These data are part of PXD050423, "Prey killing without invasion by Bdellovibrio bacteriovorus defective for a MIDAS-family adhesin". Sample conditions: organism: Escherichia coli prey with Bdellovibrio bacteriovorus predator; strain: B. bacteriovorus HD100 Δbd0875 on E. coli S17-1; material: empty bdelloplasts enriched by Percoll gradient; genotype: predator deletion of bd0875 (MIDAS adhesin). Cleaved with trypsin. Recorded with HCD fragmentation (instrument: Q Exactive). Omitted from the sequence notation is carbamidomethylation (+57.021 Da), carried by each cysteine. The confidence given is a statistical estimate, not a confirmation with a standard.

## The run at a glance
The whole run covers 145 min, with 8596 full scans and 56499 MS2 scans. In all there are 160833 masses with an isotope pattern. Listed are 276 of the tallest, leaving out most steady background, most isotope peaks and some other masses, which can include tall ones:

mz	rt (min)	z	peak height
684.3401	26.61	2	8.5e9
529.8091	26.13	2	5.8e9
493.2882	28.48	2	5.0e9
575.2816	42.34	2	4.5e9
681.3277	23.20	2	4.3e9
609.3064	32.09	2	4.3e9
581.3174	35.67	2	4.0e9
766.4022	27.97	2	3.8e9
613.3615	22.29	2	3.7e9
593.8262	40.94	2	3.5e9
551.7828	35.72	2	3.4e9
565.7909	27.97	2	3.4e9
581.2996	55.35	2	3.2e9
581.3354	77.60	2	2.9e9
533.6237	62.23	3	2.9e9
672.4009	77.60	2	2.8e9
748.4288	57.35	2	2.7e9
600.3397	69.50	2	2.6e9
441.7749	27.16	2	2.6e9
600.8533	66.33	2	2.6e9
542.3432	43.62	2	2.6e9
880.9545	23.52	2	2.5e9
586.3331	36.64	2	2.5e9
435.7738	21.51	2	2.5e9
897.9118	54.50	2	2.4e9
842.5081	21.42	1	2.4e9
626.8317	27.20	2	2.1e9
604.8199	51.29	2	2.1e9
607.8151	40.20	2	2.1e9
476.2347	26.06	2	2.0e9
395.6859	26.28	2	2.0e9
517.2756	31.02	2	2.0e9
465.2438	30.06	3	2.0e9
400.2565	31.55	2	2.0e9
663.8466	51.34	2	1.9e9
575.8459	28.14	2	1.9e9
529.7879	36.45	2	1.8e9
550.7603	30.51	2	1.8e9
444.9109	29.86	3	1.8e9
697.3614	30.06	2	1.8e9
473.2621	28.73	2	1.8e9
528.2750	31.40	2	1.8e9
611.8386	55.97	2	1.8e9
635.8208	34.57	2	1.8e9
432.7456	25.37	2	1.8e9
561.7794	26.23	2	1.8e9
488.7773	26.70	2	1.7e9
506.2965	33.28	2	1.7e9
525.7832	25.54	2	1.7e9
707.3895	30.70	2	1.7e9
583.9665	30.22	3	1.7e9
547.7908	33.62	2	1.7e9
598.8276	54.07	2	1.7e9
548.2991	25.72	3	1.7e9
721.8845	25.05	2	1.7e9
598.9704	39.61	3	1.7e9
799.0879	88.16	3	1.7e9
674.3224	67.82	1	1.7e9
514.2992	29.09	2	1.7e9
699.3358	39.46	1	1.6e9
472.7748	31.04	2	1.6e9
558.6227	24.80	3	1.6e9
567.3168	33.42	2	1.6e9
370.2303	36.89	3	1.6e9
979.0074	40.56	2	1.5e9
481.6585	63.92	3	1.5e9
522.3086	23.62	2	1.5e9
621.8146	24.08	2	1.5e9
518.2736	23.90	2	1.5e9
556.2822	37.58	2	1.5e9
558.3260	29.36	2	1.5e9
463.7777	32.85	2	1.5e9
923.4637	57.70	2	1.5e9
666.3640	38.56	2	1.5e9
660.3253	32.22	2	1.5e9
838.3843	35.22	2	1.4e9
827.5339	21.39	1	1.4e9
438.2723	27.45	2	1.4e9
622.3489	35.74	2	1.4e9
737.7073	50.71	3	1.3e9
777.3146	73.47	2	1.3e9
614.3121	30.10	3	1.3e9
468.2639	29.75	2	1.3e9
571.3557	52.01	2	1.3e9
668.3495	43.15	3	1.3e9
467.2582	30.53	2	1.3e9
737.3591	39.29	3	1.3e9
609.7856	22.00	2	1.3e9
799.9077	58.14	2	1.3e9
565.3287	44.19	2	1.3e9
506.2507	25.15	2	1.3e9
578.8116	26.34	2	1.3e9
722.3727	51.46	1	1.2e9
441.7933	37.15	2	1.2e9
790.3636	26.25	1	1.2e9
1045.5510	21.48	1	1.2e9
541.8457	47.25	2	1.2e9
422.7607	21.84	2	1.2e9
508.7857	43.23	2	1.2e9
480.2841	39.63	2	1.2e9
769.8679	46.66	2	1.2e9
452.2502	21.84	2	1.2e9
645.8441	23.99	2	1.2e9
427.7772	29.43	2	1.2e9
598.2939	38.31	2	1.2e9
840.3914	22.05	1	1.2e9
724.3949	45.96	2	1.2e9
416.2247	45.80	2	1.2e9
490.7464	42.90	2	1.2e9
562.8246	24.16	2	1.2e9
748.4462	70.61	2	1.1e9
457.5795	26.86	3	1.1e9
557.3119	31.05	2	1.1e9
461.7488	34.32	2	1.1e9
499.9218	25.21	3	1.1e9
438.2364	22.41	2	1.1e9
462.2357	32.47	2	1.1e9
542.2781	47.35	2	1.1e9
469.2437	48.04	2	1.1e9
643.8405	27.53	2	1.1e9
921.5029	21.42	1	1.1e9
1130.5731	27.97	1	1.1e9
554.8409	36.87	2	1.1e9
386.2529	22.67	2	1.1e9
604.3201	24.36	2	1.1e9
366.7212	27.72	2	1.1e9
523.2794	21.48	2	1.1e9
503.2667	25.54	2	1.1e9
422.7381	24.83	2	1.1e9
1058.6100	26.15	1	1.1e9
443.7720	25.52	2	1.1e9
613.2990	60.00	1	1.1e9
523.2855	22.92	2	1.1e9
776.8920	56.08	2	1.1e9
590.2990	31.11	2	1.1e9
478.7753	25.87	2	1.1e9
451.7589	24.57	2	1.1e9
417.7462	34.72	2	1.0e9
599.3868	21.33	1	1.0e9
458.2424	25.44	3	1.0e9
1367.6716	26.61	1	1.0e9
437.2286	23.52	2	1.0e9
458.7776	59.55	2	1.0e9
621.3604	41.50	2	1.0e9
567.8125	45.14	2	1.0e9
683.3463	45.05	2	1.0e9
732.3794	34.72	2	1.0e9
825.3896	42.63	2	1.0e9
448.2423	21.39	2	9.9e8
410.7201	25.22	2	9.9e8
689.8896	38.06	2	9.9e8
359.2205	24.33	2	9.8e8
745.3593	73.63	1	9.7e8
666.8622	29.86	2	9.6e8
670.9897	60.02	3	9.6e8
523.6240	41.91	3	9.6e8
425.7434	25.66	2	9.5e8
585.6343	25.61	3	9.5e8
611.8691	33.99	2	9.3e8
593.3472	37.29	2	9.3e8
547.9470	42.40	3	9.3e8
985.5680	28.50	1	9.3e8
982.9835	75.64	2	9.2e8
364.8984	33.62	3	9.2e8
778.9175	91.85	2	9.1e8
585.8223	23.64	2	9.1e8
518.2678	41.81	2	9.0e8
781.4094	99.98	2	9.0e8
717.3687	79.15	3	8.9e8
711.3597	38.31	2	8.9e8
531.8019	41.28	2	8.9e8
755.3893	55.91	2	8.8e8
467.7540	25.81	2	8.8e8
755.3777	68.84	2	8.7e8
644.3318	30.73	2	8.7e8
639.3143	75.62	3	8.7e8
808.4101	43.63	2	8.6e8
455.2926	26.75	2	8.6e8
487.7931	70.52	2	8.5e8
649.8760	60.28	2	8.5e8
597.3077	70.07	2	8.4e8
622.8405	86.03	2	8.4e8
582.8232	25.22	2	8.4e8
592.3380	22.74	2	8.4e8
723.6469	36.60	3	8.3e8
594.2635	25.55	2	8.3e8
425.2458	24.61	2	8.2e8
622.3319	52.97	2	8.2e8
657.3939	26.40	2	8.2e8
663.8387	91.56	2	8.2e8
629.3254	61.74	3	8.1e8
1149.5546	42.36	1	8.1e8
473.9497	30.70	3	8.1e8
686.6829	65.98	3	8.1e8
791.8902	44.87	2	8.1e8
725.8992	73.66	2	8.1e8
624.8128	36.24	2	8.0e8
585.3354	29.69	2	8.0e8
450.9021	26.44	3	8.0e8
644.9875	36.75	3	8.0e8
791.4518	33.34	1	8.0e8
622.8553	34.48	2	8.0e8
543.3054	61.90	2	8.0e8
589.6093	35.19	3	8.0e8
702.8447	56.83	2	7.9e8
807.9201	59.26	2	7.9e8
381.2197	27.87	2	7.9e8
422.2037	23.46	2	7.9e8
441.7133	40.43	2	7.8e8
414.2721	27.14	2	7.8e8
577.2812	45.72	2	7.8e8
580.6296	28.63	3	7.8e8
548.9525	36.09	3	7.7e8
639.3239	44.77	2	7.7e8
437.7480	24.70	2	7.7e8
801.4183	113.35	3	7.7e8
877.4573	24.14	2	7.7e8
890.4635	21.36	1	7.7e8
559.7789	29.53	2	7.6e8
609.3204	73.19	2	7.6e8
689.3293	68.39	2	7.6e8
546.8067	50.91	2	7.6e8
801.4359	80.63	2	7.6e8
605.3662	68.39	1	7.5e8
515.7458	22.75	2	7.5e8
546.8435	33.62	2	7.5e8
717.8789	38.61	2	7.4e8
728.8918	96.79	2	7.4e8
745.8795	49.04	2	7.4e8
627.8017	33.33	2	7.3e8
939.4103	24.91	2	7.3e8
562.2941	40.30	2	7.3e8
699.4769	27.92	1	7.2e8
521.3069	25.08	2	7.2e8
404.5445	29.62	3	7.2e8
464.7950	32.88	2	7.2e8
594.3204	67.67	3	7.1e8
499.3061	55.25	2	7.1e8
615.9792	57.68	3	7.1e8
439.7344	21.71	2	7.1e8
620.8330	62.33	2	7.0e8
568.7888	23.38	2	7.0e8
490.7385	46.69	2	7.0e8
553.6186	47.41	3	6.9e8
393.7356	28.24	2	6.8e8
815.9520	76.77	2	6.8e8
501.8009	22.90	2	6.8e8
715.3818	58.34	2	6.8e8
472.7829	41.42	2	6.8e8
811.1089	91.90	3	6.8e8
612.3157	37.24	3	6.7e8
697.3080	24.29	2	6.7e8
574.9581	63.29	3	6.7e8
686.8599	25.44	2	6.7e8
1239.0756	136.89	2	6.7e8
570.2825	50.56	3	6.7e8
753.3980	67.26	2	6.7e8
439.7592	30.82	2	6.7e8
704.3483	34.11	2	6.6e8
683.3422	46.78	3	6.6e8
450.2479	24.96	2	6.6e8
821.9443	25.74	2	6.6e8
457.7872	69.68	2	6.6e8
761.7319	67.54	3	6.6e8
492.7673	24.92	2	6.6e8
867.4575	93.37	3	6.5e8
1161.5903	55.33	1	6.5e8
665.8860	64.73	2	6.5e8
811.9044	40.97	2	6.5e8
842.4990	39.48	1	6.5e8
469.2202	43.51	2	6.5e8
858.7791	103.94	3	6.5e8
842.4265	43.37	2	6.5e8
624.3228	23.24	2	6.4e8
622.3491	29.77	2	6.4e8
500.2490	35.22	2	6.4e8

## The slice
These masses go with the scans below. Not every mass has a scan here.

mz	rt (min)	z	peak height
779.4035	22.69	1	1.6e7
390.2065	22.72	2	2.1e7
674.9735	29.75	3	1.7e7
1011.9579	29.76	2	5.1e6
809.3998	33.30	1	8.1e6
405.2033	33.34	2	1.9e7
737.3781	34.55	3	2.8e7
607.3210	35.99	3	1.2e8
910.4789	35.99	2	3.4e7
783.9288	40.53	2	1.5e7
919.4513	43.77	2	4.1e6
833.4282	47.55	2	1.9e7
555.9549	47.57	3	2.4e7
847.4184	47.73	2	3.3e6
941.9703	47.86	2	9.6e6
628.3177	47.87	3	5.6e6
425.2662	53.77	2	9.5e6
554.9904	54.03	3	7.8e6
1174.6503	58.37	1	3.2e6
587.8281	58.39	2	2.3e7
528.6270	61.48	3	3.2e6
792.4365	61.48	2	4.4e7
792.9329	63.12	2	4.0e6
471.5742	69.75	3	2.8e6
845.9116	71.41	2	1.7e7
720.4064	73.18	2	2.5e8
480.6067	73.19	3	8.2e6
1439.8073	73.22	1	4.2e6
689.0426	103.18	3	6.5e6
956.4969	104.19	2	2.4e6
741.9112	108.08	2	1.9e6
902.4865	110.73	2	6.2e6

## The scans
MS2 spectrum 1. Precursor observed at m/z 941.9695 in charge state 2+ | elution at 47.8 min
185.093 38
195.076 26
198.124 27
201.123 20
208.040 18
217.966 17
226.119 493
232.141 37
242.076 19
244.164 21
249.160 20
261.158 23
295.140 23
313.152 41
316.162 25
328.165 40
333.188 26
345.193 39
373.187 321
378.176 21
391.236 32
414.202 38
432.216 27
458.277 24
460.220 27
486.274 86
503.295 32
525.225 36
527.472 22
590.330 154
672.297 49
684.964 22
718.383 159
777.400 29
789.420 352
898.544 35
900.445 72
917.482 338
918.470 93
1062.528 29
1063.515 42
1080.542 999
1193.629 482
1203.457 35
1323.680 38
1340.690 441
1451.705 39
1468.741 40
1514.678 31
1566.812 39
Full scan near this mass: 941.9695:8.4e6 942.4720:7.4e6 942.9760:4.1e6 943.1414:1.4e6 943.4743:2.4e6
Ranking:
1. ETSPQFIYQAQSGLTGR (confidence 99%)
Assigned peaks: 232.141 -> y2 +GR | 333.188 -> y3 +T | 503.295 -> y5 +GL | 590.330 -> y6 +S | 718.383 -> y7 +Q | 789.420 -> y8 +A | 917.482 -> y9 +Q | 1080.542 -> y10 +Y | 1193.629 -> y11 +I | 1340.690 -> y12 +F | 1468.741 -> y13 +Q | 316.162 -> y3-NH3 | 486.274 -> y5-NH3 | 900.445 -> y9-NH3 | 1062.528 -> y10-H2O | 1063.515 -> y10-NH3 | 1323.680 -> y12-NH3 | 525.225 -> b5-H2O | 672.297 -> b6-H2O | 185.093 -> internal SP | 198.124 -> internal PQ-CO | 226.119 -> internal PQ | 261.158 -> internal FI | 295.140 -> internal SPQ-H2O | 313.152 -> internal SPQ | 373.187 -> internal PQF | 414.202 -> internal TSPQ | 460.220 -> internal SPQF

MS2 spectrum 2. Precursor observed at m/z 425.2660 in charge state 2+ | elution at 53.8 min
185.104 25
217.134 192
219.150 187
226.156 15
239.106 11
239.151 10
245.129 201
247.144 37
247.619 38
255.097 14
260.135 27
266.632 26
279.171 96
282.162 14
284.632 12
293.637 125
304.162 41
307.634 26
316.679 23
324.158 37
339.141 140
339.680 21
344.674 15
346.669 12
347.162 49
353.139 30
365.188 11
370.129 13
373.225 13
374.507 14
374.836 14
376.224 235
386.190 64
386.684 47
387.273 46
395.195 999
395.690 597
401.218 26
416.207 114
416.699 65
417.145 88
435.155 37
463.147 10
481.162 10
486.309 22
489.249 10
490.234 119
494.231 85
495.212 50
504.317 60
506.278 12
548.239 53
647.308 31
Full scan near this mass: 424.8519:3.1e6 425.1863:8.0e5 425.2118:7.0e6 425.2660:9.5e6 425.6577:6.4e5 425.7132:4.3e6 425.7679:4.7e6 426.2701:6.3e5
Ranking:
1. VFVKPFL (confidence 50%)
Assigned peaks: 279.171 -> y2 +FL | 376.224 -> y3 +P | 504.317 -> y4 +K | 247.144 -> b2 +VF | 486.309 -> y4-H2O | 219.150 -> a2

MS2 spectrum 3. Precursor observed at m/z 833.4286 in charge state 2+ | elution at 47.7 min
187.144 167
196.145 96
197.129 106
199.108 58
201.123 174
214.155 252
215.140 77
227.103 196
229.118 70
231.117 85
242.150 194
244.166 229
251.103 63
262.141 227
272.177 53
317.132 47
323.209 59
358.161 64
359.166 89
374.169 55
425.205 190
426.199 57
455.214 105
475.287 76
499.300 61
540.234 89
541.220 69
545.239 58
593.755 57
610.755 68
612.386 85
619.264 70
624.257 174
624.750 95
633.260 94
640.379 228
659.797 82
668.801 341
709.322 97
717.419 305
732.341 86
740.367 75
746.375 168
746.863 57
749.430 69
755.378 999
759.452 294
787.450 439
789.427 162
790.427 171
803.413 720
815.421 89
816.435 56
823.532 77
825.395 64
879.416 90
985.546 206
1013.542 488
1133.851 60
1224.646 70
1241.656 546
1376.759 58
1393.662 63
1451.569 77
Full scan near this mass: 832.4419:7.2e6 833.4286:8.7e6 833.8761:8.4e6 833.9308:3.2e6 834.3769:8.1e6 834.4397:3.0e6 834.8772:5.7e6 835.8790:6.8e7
Ranking:
1. REQIIFPEIDYDK (confidence 99%)
Assigned peaks: 262.141 -> y2 +DK | 425.205 -> y3 +Y | 540.234 -> y4 +D | 879.416 -> y7 +PEI | 755.378 -> y12^2 | 640.379 -> b5 | 787.450 -> b6 +F | 1013.542 -> b8 +PE | 1241.656 -> b10 +ID | 746.375 -> y12-H2O^2 | 746.863 -> y12-NH3^2 | 1224.646 -> b10-NH3 | 612.386 -> a5 | 759.452 -> a6 | 985.546 -> a8 | 358.161 -> internal EID | 455.214 -> internal PEID

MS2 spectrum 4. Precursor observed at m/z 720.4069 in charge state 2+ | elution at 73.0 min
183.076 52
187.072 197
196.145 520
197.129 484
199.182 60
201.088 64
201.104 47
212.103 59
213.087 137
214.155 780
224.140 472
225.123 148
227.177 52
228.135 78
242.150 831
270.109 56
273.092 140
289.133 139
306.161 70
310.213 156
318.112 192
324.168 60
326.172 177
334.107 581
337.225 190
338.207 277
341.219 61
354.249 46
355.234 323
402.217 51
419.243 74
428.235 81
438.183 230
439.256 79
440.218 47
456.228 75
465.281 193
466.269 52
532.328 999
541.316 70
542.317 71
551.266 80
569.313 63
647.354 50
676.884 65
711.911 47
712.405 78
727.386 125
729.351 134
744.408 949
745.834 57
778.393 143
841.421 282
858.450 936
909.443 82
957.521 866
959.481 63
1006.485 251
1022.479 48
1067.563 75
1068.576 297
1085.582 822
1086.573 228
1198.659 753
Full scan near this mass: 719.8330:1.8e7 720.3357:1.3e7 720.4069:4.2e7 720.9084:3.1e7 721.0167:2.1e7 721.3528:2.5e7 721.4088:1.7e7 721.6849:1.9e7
Ranking:
1. QLIQVNPDILMR (confidence 99%)
Assigned peaks: 306.161 -> y2 +MR | 419.243 -> y3 +L | 532.328 -> y4 +I | 647.354 -> y5 +D | 744.408 -> y6 +P | 858.450 -> y7 +N | 957.521 -> y8 +V | 1085.582 -> y9 +Q | 1198.659 -> y10 +I | 242.150 -> b2 +QL | 355.234 -> b3 +I | 289.133 -> y2-NH3 | 402.217 -> y3-NH3 | 727.386 -> y6-NH3 | 841.421 -> y7-NH3 | 1067.563 -> y9-H2O | 224.140 -> b2-H2O | 225.123 -> b2-NH3 | 337.225 -> b3-H2O | 338.207 -> b3-NH3 | 465.281 -> b4-H2O | 466.269 -> b4-NH3 | 214.155 -> a2 | 199.182 -> internal LI-CO | 212.103 -> internal NP | 213.087 -> internal PD | 227.177 -> internal LI | 228.135 -> internal QV | 326.172 -> internal PDI | 341.219 -> internal IQV | 439.256 -> internal PDIL
Likely interfering peptide: DAM(+15.99)VPMGGLLCMK, charge 2, m/z 719.83; its peaks: 187.072 -> b2 | 334.107 -> b3 | 438.183 -> y3 | 551.266 -> y4 | 778.393 -> y7 | 1006.485 -> y9

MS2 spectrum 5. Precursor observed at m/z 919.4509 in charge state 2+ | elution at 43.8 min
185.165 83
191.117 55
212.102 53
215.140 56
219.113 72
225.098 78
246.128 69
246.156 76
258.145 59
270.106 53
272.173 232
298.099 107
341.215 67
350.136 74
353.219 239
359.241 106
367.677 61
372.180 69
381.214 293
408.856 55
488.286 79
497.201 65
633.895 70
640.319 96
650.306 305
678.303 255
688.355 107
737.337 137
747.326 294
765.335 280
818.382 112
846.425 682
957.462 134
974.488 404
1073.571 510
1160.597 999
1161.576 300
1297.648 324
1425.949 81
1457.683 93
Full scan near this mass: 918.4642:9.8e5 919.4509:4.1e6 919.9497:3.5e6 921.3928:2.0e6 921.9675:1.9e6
Ranking:
1. (-17.03)-QVGLCHSVQGTAEELAR (confidence 99%)
Assigned peaks: 246.156 -> y2 +AR | 359.241 -> y3 +L | 488.286 -> y4 +E | 688.355 -> y6 +AE | 846.425 -> y8 +GT | 974.488 -> y9 +Q | 1073.571 -> y10 +V | 1160.597 -> y11 +S | 1297.648 -> y12 +H | 1457.683 -> y13 +C | 381.214 -> b4 | 678.303 -> b6 +CH | 765.335 -> b7 +S | 957.462 -> y9-NH3 | 640.319 -> y12-H2O^2 | 747.326 -> b7-H2O | 353.219 -> a4 | 650.306 -> a6 | 737.337 -> a7 | 225.098 -> internal HS | 298.099 -> internal CH | 372.180 -> internal EEL

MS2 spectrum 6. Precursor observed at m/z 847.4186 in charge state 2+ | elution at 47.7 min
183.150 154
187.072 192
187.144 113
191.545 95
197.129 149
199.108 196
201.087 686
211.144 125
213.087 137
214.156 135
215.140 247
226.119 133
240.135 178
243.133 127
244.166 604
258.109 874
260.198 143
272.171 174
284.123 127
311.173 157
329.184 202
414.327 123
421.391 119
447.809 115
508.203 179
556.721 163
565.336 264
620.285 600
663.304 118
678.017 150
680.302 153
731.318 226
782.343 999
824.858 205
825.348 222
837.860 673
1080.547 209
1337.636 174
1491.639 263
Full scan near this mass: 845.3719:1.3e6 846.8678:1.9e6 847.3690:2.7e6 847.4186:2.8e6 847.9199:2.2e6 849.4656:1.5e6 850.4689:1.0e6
Ranking:
1. AEGVGEAELASDAAYLK (confidence 90%)
Assigned peaks: 260.198 -> y2 +LK | 565.336 -> y5 +AAY | 201.087 -> b2 +AE | 258.109 -> b3 +G

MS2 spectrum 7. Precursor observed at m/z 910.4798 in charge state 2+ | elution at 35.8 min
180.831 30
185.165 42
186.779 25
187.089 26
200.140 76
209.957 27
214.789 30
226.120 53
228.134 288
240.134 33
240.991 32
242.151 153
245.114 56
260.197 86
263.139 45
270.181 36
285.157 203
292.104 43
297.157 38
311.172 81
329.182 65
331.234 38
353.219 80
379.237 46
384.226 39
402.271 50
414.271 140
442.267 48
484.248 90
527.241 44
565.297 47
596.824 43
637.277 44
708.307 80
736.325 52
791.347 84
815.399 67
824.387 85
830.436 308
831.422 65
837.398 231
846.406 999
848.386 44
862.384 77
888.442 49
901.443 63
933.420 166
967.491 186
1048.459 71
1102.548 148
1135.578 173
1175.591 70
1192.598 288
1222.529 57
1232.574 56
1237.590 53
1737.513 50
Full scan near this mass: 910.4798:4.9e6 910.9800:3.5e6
Ranking:
1. GIASLWGPAHGGANEAALK (confidence 99%)
Assigned peaks: 260.197 -> y2 +LK | 331.234 -> y3 +A | 402.271 -> y4 +A | 830.436 -> y9 | 967.491 -> y10 +H | 484.248 -> y10^2 | 1135.578 -> y12 +PA | 1192.598 -> y13 +G | 242.151 -> b3 +GIA | 329.182 -> b4 +S | 442.267 -> b5 +L | 1175.591 -> b13 | 311.172 -> b4-H2O | 414.271 -> a5 | 226.120 -> internal GPA

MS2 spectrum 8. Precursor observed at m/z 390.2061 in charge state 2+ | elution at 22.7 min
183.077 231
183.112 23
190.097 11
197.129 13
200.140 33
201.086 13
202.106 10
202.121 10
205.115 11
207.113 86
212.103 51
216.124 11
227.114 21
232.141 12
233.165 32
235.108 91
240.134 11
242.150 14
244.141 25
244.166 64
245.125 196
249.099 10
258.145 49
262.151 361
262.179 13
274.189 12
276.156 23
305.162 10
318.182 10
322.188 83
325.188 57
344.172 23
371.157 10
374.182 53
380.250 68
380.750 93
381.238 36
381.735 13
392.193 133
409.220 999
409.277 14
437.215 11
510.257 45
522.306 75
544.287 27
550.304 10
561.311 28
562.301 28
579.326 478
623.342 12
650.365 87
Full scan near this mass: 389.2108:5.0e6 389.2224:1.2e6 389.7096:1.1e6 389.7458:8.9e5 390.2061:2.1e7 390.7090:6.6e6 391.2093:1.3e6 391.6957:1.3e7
Ranking:
1. EAGLFSR (confidence 99%)
Assigned peaks: 262.151 -> y2 +SR | 409.220 -> y3 +F | 522.306 -> y4 +L | 579.326 -> y5 +G | 650.365 -> y6 +A | 201.086 -> b2 +EA | 244.141 -> y2-H2O | 245.125 -> y2-NH3 | 392.193 -> y3-NH3 | 561.311 -> y5-H2O | 562.301 -> y5-NH3 | 183.077 -> b2-H2O | 207.113 -> internal FS-CO | 235.108 -> internal FS | 242.150 -> internal AGL | 318.182 -> internal GLF

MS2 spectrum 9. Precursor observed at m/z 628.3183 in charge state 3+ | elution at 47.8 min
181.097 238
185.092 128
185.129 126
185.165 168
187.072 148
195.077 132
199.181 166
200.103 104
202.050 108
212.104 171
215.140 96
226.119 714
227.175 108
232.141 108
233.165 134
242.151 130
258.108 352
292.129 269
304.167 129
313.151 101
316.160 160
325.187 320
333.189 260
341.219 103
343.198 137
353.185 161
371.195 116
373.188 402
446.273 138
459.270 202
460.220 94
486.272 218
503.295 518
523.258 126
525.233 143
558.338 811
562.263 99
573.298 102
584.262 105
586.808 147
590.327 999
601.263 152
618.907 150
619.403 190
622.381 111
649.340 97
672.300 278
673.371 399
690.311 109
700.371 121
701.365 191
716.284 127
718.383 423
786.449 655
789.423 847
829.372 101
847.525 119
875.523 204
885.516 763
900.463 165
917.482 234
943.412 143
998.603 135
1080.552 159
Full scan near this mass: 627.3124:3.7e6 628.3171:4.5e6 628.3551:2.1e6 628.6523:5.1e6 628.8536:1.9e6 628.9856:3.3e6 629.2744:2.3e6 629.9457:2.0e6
The same neutral mass as scan 1, at another charge and at about the same time. Recurring here: that scan's y2, y3, y5, y6, y7, y8, y9 and y10.
Ranking:
1. ETSPQFIYQAQSGLTGR (confidence 99%)
Assigned peaks: 232.141 -> y2 +GR | 333.189 -> y3 +T | 446.273 -> y4 +L | 503.295 -> y5 +G | 590.327 -> y6 +S | 718.383 -> y7 +Q | 789.423 -> y8 +A | 917.482 -> y9 +Q | 1080.552 -> y10 +Y | 690.311 -> b6 | 316.160 -> y3-NH3 | 486.272 -> y5-NH3 | 573.298 -> y6-NH3 | 700.371 -> y7-H2O | 701.365 -> y7-NH3 | 900.463 -> y9-NH3 | 525.233 -> b5-H2O | 672.300 -> b6-H2O | 313.151 -> internal SPQ | 373.188 -> internal PQF | 460.220 -> internal SPQF | 649.340 -> internal PQFIY

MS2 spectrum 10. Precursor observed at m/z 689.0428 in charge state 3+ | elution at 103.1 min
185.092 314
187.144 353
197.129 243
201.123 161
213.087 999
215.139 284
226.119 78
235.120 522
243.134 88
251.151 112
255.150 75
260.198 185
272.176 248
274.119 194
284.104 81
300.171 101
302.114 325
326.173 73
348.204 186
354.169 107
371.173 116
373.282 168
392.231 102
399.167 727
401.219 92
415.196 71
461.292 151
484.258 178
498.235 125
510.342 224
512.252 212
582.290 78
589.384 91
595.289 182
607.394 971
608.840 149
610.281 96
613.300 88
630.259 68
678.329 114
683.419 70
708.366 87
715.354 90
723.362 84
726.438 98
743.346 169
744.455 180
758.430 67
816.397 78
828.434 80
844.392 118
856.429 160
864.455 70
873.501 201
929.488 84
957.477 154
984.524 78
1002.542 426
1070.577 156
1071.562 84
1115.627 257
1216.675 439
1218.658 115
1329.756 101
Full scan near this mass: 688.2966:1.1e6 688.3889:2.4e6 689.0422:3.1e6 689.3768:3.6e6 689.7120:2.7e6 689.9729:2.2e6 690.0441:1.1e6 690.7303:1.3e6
Ranking:
1. (-17.03)-QILPDWLTIEEHPHLLK (confidence 99%)
Assigned peaks: 260.198 -> y2 +LK | 373.282 -> y3 +L | 187.144 -> y3^2 | 510.342 -> y4 +H | 607.394 -> y5 +P | 744.455 -> y6 +H | 873.501 -> y7 +E | 1002.542 -> y8 +E | 1115.627 -> y9 +I | 1216.675 -> y10 +T | 608.840 -> y10^2 | 1329.756 -> y11 +L | 758.430 -> y12^2 +W | 864.455 -> y14^2 +PD | 984.524 -> y8-H2O | 197.129 -> a2 | 326.173 -> internal LPD | 348.204 -> internal PHL | 399.167 -> internal PDW | 401.219 -> internal WLT | 415.196 -> internal DWL | 461.292 -> internal PHLL | 512.252 -> internal LPDW | 613.300 -> internal PDWLT

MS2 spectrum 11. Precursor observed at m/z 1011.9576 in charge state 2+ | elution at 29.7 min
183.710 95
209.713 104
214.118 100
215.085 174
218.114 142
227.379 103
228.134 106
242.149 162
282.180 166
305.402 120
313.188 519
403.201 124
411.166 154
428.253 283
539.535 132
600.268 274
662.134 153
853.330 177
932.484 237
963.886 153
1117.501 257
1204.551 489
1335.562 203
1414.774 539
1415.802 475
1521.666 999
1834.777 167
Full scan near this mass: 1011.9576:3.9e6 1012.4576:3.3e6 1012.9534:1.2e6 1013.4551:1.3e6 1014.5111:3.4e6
Ranking:
1. GLMTVGEMSSTSLEHCQR (confidence 90%)
Assigned peaks: 600.268 -> y4 | 1117.501 -> y9 | 1204.551 -> y10 +S | 1335.562 -> y11 +M | 1521.666 -> y13 +GE | 403.201 -> b4 | 1834.777 -> y16-H2O

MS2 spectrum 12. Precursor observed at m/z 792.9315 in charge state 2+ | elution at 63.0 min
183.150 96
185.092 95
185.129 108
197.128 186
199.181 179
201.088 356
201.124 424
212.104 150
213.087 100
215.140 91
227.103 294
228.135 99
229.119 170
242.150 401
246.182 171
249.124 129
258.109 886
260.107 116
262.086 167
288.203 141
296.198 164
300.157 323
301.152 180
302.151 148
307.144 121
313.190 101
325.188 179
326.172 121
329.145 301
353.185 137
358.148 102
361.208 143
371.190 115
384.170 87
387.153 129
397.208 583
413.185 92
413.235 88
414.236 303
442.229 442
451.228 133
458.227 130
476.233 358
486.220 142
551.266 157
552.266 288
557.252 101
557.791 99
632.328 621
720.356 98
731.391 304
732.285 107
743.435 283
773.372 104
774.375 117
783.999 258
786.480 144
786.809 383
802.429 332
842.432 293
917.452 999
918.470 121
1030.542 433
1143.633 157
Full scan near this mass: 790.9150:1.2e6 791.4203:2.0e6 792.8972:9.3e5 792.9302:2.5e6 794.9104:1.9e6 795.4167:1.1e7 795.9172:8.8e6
Ranking:
1. AEGALLIN(+0.98)AVGVDDVK (confidence 99%)
Assigned peaks: 246.182 -> y2 +VK | 361.208 -> y3 +D | 476.233 -> y4 +D | 632.328 -> y6 +GV | 731.391 -> y7 +V | 802.429 -> y8 +A | 917.452 -> y9 +N(+0.98) | 1030.542 -> y10 +I | 1143.633 -> y11 +L | 201.088 -> b2 +AE | 258.109 -> b3 +G | 329.145 -> b4 +A | 442.229 -> b5 +L | 458.227 -> y4-H2O | 301.152 -> a4 | 414.236 -> a5 | 228.135 -> internal AVG | 242.150 -> internal GAL | 300.157 -> internal IN(+0.98)A | 371.190 -> internal EGAL | 387.153 -> internal GVDD

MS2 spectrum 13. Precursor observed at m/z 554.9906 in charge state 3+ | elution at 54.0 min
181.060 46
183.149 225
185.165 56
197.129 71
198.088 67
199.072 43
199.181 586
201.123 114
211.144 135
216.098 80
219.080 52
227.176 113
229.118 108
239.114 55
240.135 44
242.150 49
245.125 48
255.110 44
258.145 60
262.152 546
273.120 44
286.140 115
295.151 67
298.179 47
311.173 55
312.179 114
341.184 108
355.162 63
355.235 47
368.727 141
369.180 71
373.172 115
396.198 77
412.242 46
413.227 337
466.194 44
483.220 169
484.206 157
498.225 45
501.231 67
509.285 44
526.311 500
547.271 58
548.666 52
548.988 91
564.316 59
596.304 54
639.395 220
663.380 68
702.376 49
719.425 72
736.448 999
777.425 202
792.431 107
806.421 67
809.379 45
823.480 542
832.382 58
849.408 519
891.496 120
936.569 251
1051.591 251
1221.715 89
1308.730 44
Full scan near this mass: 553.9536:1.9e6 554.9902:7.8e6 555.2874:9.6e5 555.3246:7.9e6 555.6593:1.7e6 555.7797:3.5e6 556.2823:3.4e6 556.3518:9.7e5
Ranking:
1. LIQSGLDLSPIITHR (confidence 99%)
Assigned peaks: 312.179 -> y2 +HR | 413.227 -> y3 +T | 526.311 -> y4 +I | 639.395 -> y5 +I | 736.448 -> y6 +P | 368.727 -> y6^2 | 823.480 -> y7 +S | 412.242 -> y7^2 | 936.569 -> y8 +L | 1051.591 -> y9 +D | 1308.730 -> y12 +SGL | 227.176 -> b2 +LI | 355.235 -> b3 +Q | 295.151 -> y2-NH3 | 396.198 -> y3-NH3 | 509.285 -> y4-NH3 | 719.425 -> y6-NH3 | 199.181 -> a2 | 548.988 -> p-H2O^3 | 183.149 -> internal PI-CO | 198.088 -> internal QS-H2O | 201.123 -> internal LS | 211.144 -> internal PI | 216.098 -> internal QS | 229.118 -> internal LD | 239.114 -> internal TH | 240.135 -> internal SGL-H2O | 242.150 -> internal IQ | 255.110 -> internal QSG-H2O | 258.145 -> internal SGL | 273.120 -> internal QSG | 286.140 -> internal GLD | 298.179 -> internal LSP | 373.172 -> internal SGLD

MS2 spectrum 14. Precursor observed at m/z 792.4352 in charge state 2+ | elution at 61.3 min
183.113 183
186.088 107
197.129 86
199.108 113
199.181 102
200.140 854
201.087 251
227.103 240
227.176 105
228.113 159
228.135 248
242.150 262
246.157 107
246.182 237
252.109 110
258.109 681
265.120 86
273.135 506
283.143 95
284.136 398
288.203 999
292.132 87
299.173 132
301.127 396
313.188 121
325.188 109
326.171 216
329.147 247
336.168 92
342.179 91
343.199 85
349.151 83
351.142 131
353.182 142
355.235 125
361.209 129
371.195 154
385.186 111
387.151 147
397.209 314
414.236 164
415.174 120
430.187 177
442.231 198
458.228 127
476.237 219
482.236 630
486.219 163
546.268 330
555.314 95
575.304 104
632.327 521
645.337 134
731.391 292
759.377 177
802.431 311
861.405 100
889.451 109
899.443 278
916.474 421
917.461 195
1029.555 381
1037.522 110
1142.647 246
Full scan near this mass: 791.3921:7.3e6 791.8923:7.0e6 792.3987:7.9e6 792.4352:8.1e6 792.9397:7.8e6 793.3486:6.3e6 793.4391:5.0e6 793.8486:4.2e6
Compared with scan 12, the neutral mass is about 0.99 Da lighter. The peaks in common include scan 12's b4, b5, y2, y3, y4, y6, y7 and y8. Shifted by that mass: scan 12's y9 to 916.474, y10 to 1029.555, y11 to 1142.647.
Ranking:
1. AEGALLINAVGVDDVK (confidence 99%)
Assigned peaks: 246.182 -> y2 +VK | 361.209 -> y3 +D | 476.237 -> y4 +D | 575.304 -> y5 +V | 632.327 -> y6 +G | 731.391 -> y7 +V | 802.431 -> y8 +A | 916.474 -> y9 +N | 1029.555 -> y10 +I | 1142.647 -> y11 +L | 201.087 -> b2 +AE | 258.109 -> b3 +G | 329.147 -> b4 +A | 442.231 -> b5 +L | 555.314 -> b6 +L | 343.199 -> y3-H2O | 458.228 -> y4-H2O | 899.443 -> y9-NH3 | 414.236 -> a5 | 228.135 -> internal AVG | 242.150 -> internal GAL | 299.173 -> internal INA | 342.179 -> internal NAVG | 355.235 -> internal GALL | 371.195 -> internal EGAL | 387.151 -> internal GVDD

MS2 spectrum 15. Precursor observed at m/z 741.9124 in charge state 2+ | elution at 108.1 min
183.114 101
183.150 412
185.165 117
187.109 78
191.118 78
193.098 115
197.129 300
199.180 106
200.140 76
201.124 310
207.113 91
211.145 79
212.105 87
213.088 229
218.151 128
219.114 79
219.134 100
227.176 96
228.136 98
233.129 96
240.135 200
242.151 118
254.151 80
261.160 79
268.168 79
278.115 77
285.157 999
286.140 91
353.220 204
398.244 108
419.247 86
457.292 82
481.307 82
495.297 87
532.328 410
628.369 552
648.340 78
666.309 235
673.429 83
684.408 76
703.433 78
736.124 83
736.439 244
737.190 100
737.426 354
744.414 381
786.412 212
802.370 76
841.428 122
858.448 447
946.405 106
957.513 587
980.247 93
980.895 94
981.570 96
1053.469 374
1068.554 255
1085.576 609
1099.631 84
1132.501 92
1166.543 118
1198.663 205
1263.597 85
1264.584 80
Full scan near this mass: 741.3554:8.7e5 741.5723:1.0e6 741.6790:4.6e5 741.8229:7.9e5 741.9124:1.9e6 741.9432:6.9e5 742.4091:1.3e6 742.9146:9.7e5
Compared with scan 4, this peptide measures about 43.01 Da heavier. The peaks in common include that scan's y3, y4, y6, y7, y8, y9 and y10. Shifted by that mass: scan 4's b2 to 285.157, b3 to 398.244.
Ranking:
1. (+43.01)-QLIQVNPDILMR (confidence 90%)
Assigned peaks: 419.247 -> y3 +LMR | 532.328 -> y4 +I | 744.414 -> y6 +PD | 858.448 -> y7 +N | 957.513 -> y8 +V | 1085.576 -> y9 +Q | 1198.663 -> y10 +I | 285.157 -> b2 +(+43.01)-QL | 398.244 -> b3 +I | 841.428 -> y7-NH3 | 1068.554 -> y9-NH3

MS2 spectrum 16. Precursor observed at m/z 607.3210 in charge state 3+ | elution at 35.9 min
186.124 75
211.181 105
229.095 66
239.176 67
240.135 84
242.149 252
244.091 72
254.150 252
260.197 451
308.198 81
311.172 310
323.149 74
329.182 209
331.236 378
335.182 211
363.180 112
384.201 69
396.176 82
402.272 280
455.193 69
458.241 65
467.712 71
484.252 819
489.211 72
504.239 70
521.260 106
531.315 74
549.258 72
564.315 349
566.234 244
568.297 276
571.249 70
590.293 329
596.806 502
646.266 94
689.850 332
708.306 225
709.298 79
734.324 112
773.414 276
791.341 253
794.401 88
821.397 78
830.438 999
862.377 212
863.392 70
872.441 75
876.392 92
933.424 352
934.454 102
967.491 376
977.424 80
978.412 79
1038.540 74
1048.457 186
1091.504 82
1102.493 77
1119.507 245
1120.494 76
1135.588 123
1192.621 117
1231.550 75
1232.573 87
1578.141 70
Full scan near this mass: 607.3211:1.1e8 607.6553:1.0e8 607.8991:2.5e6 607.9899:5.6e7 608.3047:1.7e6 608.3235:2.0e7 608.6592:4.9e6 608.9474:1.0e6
Same neutral mass as scan 7, at another charge and at about the same time. The peaks in common include that scan's y2, y3, y4, y9, y10, y10^2, y12 and y13.
Ranking:
1. GIASLWGPAHGGANEAALK (confidence 99%)
Assigned peaks: 260.197 -> y2 +LK | 331.236 -> y3 +A | 402.272 -> y4 +A | 531.315 -> y5 +E | 773.414 -> y8 +GAN | 830.438 -> y9 +G | 967.491 -> y10 +H | 484.252 -> y10^2 | 1038.540 -> y11 +A | 1135.588 -> y12 +P | 568.297 -> y12^2 | 1192.621 -> y13 +G | 596.806 -> y13^2 | 689.850 -> y14^2 +W | 242.149 -> b3 +GIA | 329.182 -> b4 +S | 311.172 -> b4-H2O | 244.091 -> internal NE | 323.149 -> internal AHGG | 363.180 -> internal GPAH | 458.241 -> internal ASLW

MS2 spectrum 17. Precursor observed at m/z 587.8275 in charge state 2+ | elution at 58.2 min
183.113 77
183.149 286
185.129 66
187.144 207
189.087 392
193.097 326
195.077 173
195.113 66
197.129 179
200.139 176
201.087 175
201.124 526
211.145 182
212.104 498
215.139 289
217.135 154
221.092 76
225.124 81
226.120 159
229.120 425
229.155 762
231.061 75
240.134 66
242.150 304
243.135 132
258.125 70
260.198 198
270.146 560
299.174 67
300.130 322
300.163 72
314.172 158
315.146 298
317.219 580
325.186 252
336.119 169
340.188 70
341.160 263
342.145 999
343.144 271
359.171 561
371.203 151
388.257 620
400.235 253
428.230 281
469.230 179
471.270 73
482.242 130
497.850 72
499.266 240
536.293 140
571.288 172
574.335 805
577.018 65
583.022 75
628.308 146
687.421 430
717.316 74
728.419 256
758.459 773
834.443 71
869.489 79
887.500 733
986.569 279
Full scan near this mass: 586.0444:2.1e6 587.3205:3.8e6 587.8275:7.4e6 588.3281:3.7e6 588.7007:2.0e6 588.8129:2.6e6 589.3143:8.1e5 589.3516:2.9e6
Ranking:
1. STVEAIWAGIK (confidence 99%)
Assigned peaks: 260.198 -> y2 +IK | 317.219 -> y3 +G | 388.257 -> y4 +A | 574.335 -> y5 +W | 687.421 -> y6 +I | 758.459 -> y7 +A | 887.500 -> y8 +E | 986.569 -> y9 +V | 189.087 -> b2 +ST | 869.489 -> y8-H2O | 270.146 -> b3-H2O | 242.150 -> internal AGI | 314.172 -> internal EAI | 315.146 -> internal WAG | 428.230 -> internal IWAG

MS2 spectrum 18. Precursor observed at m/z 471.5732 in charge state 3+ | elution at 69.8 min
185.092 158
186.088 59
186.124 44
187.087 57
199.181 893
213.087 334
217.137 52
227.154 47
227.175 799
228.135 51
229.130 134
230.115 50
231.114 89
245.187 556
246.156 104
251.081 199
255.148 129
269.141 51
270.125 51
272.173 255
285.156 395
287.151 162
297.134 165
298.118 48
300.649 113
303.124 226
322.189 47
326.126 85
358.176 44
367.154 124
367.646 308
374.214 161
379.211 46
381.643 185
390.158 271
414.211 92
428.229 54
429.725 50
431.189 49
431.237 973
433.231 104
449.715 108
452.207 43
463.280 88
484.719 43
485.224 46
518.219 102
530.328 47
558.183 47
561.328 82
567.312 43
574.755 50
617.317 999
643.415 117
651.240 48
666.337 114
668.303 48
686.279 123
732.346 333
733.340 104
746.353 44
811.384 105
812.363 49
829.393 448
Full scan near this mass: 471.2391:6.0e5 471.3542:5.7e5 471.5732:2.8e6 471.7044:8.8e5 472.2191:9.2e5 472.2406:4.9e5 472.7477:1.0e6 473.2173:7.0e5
Ranking:
1. GVQWLPDWGQAR (confidence 50%)
2. GVQWIPDWGQAR (confidence 50%)
I/L variants: identical fragment masses.
Assigned peaks, assuming the first: 246.156 -> y2 +AR | 374.214 -> y3 +Q | 431.237 -> y4 +G | 617.317 -> y5 +W | 732.346 -> y6 +D | 829.393 -> y7 +P | 285.156 -> b3 +GVQ | 229.130 -> y2-NH3 | 414.211 -> y4-NH3 | 300.649 -> y5-NH3^2 | 811.384 -> y7-H2O | 812.363 -> y7-NH3 | 428.229 -> internal QWL

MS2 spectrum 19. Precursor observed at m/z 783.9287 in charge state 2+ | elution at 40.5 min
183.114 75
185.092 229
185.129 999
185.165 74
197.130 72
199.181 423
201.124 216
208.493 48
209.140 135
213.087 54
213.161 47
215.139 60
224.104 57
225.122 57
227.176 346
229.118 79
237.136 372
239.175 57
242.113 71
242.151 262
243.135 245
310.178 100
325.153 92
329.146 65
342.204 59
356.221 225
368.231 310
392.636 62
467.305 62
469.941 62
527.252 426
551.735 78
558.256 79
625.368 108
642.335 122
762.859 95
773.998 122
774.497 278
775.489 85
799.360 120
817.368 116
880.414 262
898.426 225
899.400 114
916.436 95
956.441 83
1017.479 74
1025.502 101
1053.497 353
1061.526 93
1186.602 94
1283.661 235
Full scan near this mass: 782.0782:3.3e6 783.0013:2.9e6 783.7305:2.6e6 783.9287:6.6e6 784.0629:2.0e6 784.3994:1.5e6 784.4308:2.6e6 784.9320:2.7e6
Ranking:
1. ALVPSGTTNTASVHVL (confidence 90%)
Assigned peaks: 368.231 -> y3 +HVL | 467.305 -> y4 +V | 625.368 -> y6 +AS | 1186.602 -> y12 | 1283.661 -> y13 +P | 642.335 -> y13^2 | 185.129 -> b2 +AL | 213.161 -> y2-H2O | 224.104 -> internal PSG-H2O | 242.113 -> internal PSG | 558.256 -> internal PSGTTN

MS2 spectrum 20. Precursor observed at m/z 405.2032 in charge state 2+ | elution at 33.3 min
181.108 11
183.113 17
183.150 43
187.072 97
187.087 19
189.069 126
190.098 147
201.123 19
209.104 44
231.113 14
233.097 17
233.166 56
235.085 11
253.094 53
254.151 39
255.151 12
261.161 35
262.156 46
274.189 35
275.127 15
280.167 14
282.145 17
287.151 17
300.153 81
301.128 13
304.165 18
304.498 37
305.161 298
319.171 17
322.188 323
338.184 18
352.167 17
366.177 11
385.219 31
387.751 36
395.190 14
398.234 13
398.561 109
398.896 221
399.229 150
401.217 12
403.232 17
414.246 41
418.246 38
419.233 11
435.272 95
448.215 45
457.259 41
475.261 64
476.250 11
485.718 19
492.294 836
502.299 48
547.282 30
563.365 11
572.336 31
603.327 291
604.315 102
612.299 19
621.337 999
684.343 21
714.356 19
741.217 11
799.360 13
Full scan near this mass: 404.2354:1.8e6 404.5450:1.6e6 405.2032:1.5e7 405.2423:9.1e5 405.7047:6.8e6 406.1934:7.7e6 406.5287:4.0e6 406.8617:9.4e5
Ranking:
1. GMEGLFR (confidence 95%)
Assigned peaks: 322.188 -> y2 +FR | 435.272 -> y3 +L | 492.294 -> y4 +G | 621.337 -> y5 +E | 189.069 -> b2 +GM | 305.161 -> y2-NH3 | 418.246 -> y3-NH3 | 603.327 -> y5-H2O | 604.315 -> y5-NH3 | 187.072 -> internal EG | 233.166 -> internal LF-CO | 261.161 -> internal LF | 282.145 -> internal EGL-H2O | 300.153 -> internal EGL

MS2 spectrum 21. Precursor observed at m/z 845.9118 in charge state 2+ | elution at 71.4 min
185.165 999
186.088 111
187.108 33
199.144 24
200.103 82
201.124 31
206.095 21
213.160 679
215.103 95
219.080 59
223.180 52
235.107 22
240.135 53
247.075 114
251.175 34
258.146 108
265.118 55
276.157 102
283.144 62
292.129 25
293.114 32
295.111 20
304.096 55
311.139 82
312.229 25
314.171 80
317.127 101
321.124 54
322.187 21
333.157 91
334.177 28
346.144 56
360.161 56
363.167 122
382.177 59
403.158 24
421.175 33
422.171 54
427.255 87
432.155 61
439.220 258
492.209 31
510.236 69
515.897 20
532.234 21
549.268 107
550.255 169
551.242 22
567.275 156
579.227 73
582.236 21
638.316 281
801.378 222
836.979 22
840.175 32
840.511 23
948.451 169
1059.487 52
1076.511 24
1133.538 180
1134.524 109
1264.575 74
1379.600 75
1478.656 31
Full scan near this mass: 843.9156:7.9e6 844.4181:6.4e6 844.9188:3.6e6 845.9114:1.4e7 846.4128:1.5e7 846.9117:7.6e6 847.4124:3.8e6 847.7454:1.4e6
Ranking:
1. LVVDMGQFYAQYEK (confidence 99%)
Assigned peaks: 276.157 -> y2 +EK | 439.220 -> y3 +Y | 567.275 -> y4 +Q | 638.316 -> y5 +A | 801.378 -> y6 +Y | 948.451 -> y7 +F | 1076.511 -> y8 +Q | 1133.538 -> y9 +G | 1264.575 -> y10 +M | 1379.600 -> y11 +D | 1478.656 -> y12 +V | 213.160 -> b2 +LV | 312.229 -> b3 +V | 427.255 -> b4 +D | 258.146 -> y2-H2O | 549.268 -> y4-H2O | 550.255 -> y4-NH3 | 1059.487 -> y8-NH3 | 185.165 -> a2 | 186.088 -> internal GQ | 187.108 -> internal VD-CO | 199.144 -> internal VV | 200.103 -> internal AQ | 215.103 -> internal VD | 219.080 -> internal DM-CO | 235.107 -> internal YA | 247.075 -> internal DM | 265.118 -> internal YE-CO | 283.144 -> internal FY-CO | 292.129 -> internal QY | 293.114 -> internal YE | 304.096 -> internal DMG | 311.139 -> internal FY | 314.171 -> internal VVD | 317.127 -> internal MGQ | 333.157 -> internal GQF | 346.144 -> internal VDM | 363.167 -> internal YAQ | 382.177 -> internal FYA | 421.175 -> internal QYE | 432.155 -> internal DMGQ | 492.209 -> internal AQYE | 510.236 -> internal QFYA

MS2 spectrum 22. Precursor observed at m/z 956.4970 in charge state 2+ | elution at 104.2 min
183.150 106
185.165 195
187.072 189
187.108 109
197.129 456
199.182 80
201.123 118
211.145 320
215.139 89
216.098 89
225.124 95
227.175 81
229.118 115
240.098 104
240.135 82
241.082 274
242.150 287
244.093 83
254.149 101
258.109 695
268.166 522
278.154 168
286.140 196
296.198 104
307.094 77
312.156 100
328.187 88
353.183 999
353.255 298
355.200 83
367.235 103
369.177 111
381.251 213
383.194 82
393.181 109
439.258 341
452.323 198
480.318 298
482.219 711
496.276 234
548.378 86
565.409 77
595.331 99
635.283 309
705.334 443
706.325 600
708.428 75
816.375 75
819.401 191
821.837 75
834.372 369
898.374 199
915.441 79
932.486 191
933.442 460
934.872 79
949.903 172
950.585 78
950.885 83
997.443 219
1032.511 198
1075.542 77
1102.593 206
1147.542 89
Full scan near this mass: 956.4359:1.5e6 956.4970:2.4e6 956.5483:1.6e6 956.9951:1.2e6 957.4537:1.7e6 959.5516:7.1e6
Ranking:
1. (-17.03)-QIQEINTGILIANGADMK (confidence 99%)
Assigned peaks: 278.154 -> y2 +MK | 393.181 -> y3 +D | 635.283 -> y6 +NGA | 706.325 -> y7 +A | 819.401 -> y8 +I | 932.486 -> y9 +L | 1102.593 -> y11 +GI | 225.124 -> b2 +(-17.03)-QI | 353.183 -> b3 +Q | 197.129 -> a2 | 244.093 -> internal GAD

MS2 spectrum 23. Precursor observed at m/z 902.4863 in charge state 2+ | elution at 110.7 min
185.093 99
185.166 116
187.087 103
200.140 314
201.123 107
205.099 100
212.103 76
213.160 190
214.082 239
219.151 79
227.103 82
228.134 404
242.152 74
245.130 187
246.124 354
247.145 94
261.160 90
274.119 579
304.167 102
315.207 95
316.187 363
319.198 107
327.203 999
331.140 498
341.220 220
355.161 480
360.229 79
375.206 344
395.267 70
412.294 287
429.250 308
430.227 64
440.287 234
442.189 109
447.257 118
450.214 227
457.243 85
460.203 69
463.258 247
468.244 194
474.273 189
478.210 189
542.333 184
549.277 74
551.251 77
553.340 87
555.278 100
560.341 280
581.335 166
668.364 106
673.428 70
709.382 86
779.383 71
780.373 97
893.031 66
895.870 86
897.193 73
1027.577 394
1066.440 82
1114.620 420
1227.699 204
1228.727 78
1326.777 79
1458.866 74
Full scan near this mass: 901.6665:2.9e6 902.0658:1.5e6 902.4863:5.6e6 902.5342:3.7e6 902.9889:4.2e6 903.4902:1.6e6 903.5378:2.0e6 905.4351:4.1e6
Ranking:
1. SWGFVISPEQILQTAK (confidence 99%)
Assigned peaks: 319.198 -> y3 +TAK | 447.257 -> y4 +Q | 560.341 -> y5 +L | 673.428 -> y6 +I | 1027.577 -> y9 +PEQ | 1114.620 -> y10 +S | 1227.699 -> y11 +I | 1326.777 -> y12 +V | 274.119 -> b2 +SW | 331.140 -> b3 +G | 478.210 -> b4 +F | 200.140 -> y2-H2O | 201.123 -> y2-NH3 | 429.250 -> y4-H2O | 430.227 -> y4-NH3 | 542.333 -> y5-H2O | 460.203 -> b4-H2O | 246.124 -> a2 | 450.214 -> a4 | 304.167 -> internal GFV | 355.161 -> internal PEQ | 360.229 -> internal FVI | 468.244 -> internal PEQI

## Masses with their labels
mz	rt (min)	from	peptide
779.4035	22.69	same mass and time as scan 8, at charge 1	EAGLFSR
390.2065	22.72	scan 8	EAGLFSR
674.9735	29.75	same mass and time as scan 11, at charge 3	GLMTVGEMSSTSLEHCQR
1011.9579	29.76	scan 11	GLMTVGEMSSTSLEHCQR
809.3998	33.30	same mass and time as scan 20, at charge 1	GMEGLFR
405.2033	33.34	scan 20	GMEGLFR
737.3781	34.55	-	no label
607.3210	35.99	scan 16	GIASLWGPAHGGANEAALK
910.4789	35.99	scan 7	GIASLWGPAHGGANEAALK
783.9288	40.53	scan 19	ALVPSGTTNTASVHVL
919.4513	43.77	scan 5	(-17.03)-QVGLCHSVQGTAEELAR
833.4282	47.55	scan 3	REQIIFPEIDYDK
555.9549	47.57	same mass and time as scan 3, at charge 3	REQIIFPEIDYDK
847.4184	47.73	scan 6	AEGVGEAELASDAAYLK
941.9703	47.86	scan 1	ETSPQFIYQAQSGLTGR
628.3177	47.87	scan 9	ETSPQFIYQAQSGLTGR
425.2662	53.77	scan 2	VFVKPFL (uncertain)
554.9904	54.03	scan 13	LIQSGLDLSPIITHR
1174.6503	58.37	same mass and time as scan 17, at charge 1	STVEAIWAGIK
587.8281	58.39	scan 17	STVEAIWAGIK
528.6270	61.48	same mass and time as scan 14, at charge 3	AEGALLINAVGVDDVK
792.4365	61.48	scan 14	AEGALLINAVGVDDVK
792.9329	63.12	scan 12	AEGALLIN(+0.98)AVGVDDVK
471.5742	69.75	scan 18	GVQWLPDWGQAR (I or L uncertain)
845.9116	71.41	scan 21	LVVDMGQFYAQYEK
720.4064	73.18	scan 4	QLIQVNPDILMR
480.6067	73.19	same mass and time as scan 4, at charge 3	QLIQVNPDILMR
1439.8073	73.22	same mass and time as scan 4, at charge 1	QLIQVNPDILMR
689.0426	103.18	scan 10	(-17.03)-QILPDWLTIEEHPHLLK
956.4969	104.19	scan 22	(-17.03)-QIQEINTGILIANGADMK
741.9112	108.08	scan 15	(+43.01)-QLIQVNPDILMR
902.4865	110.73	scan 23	SWGFVISPEQILQTAK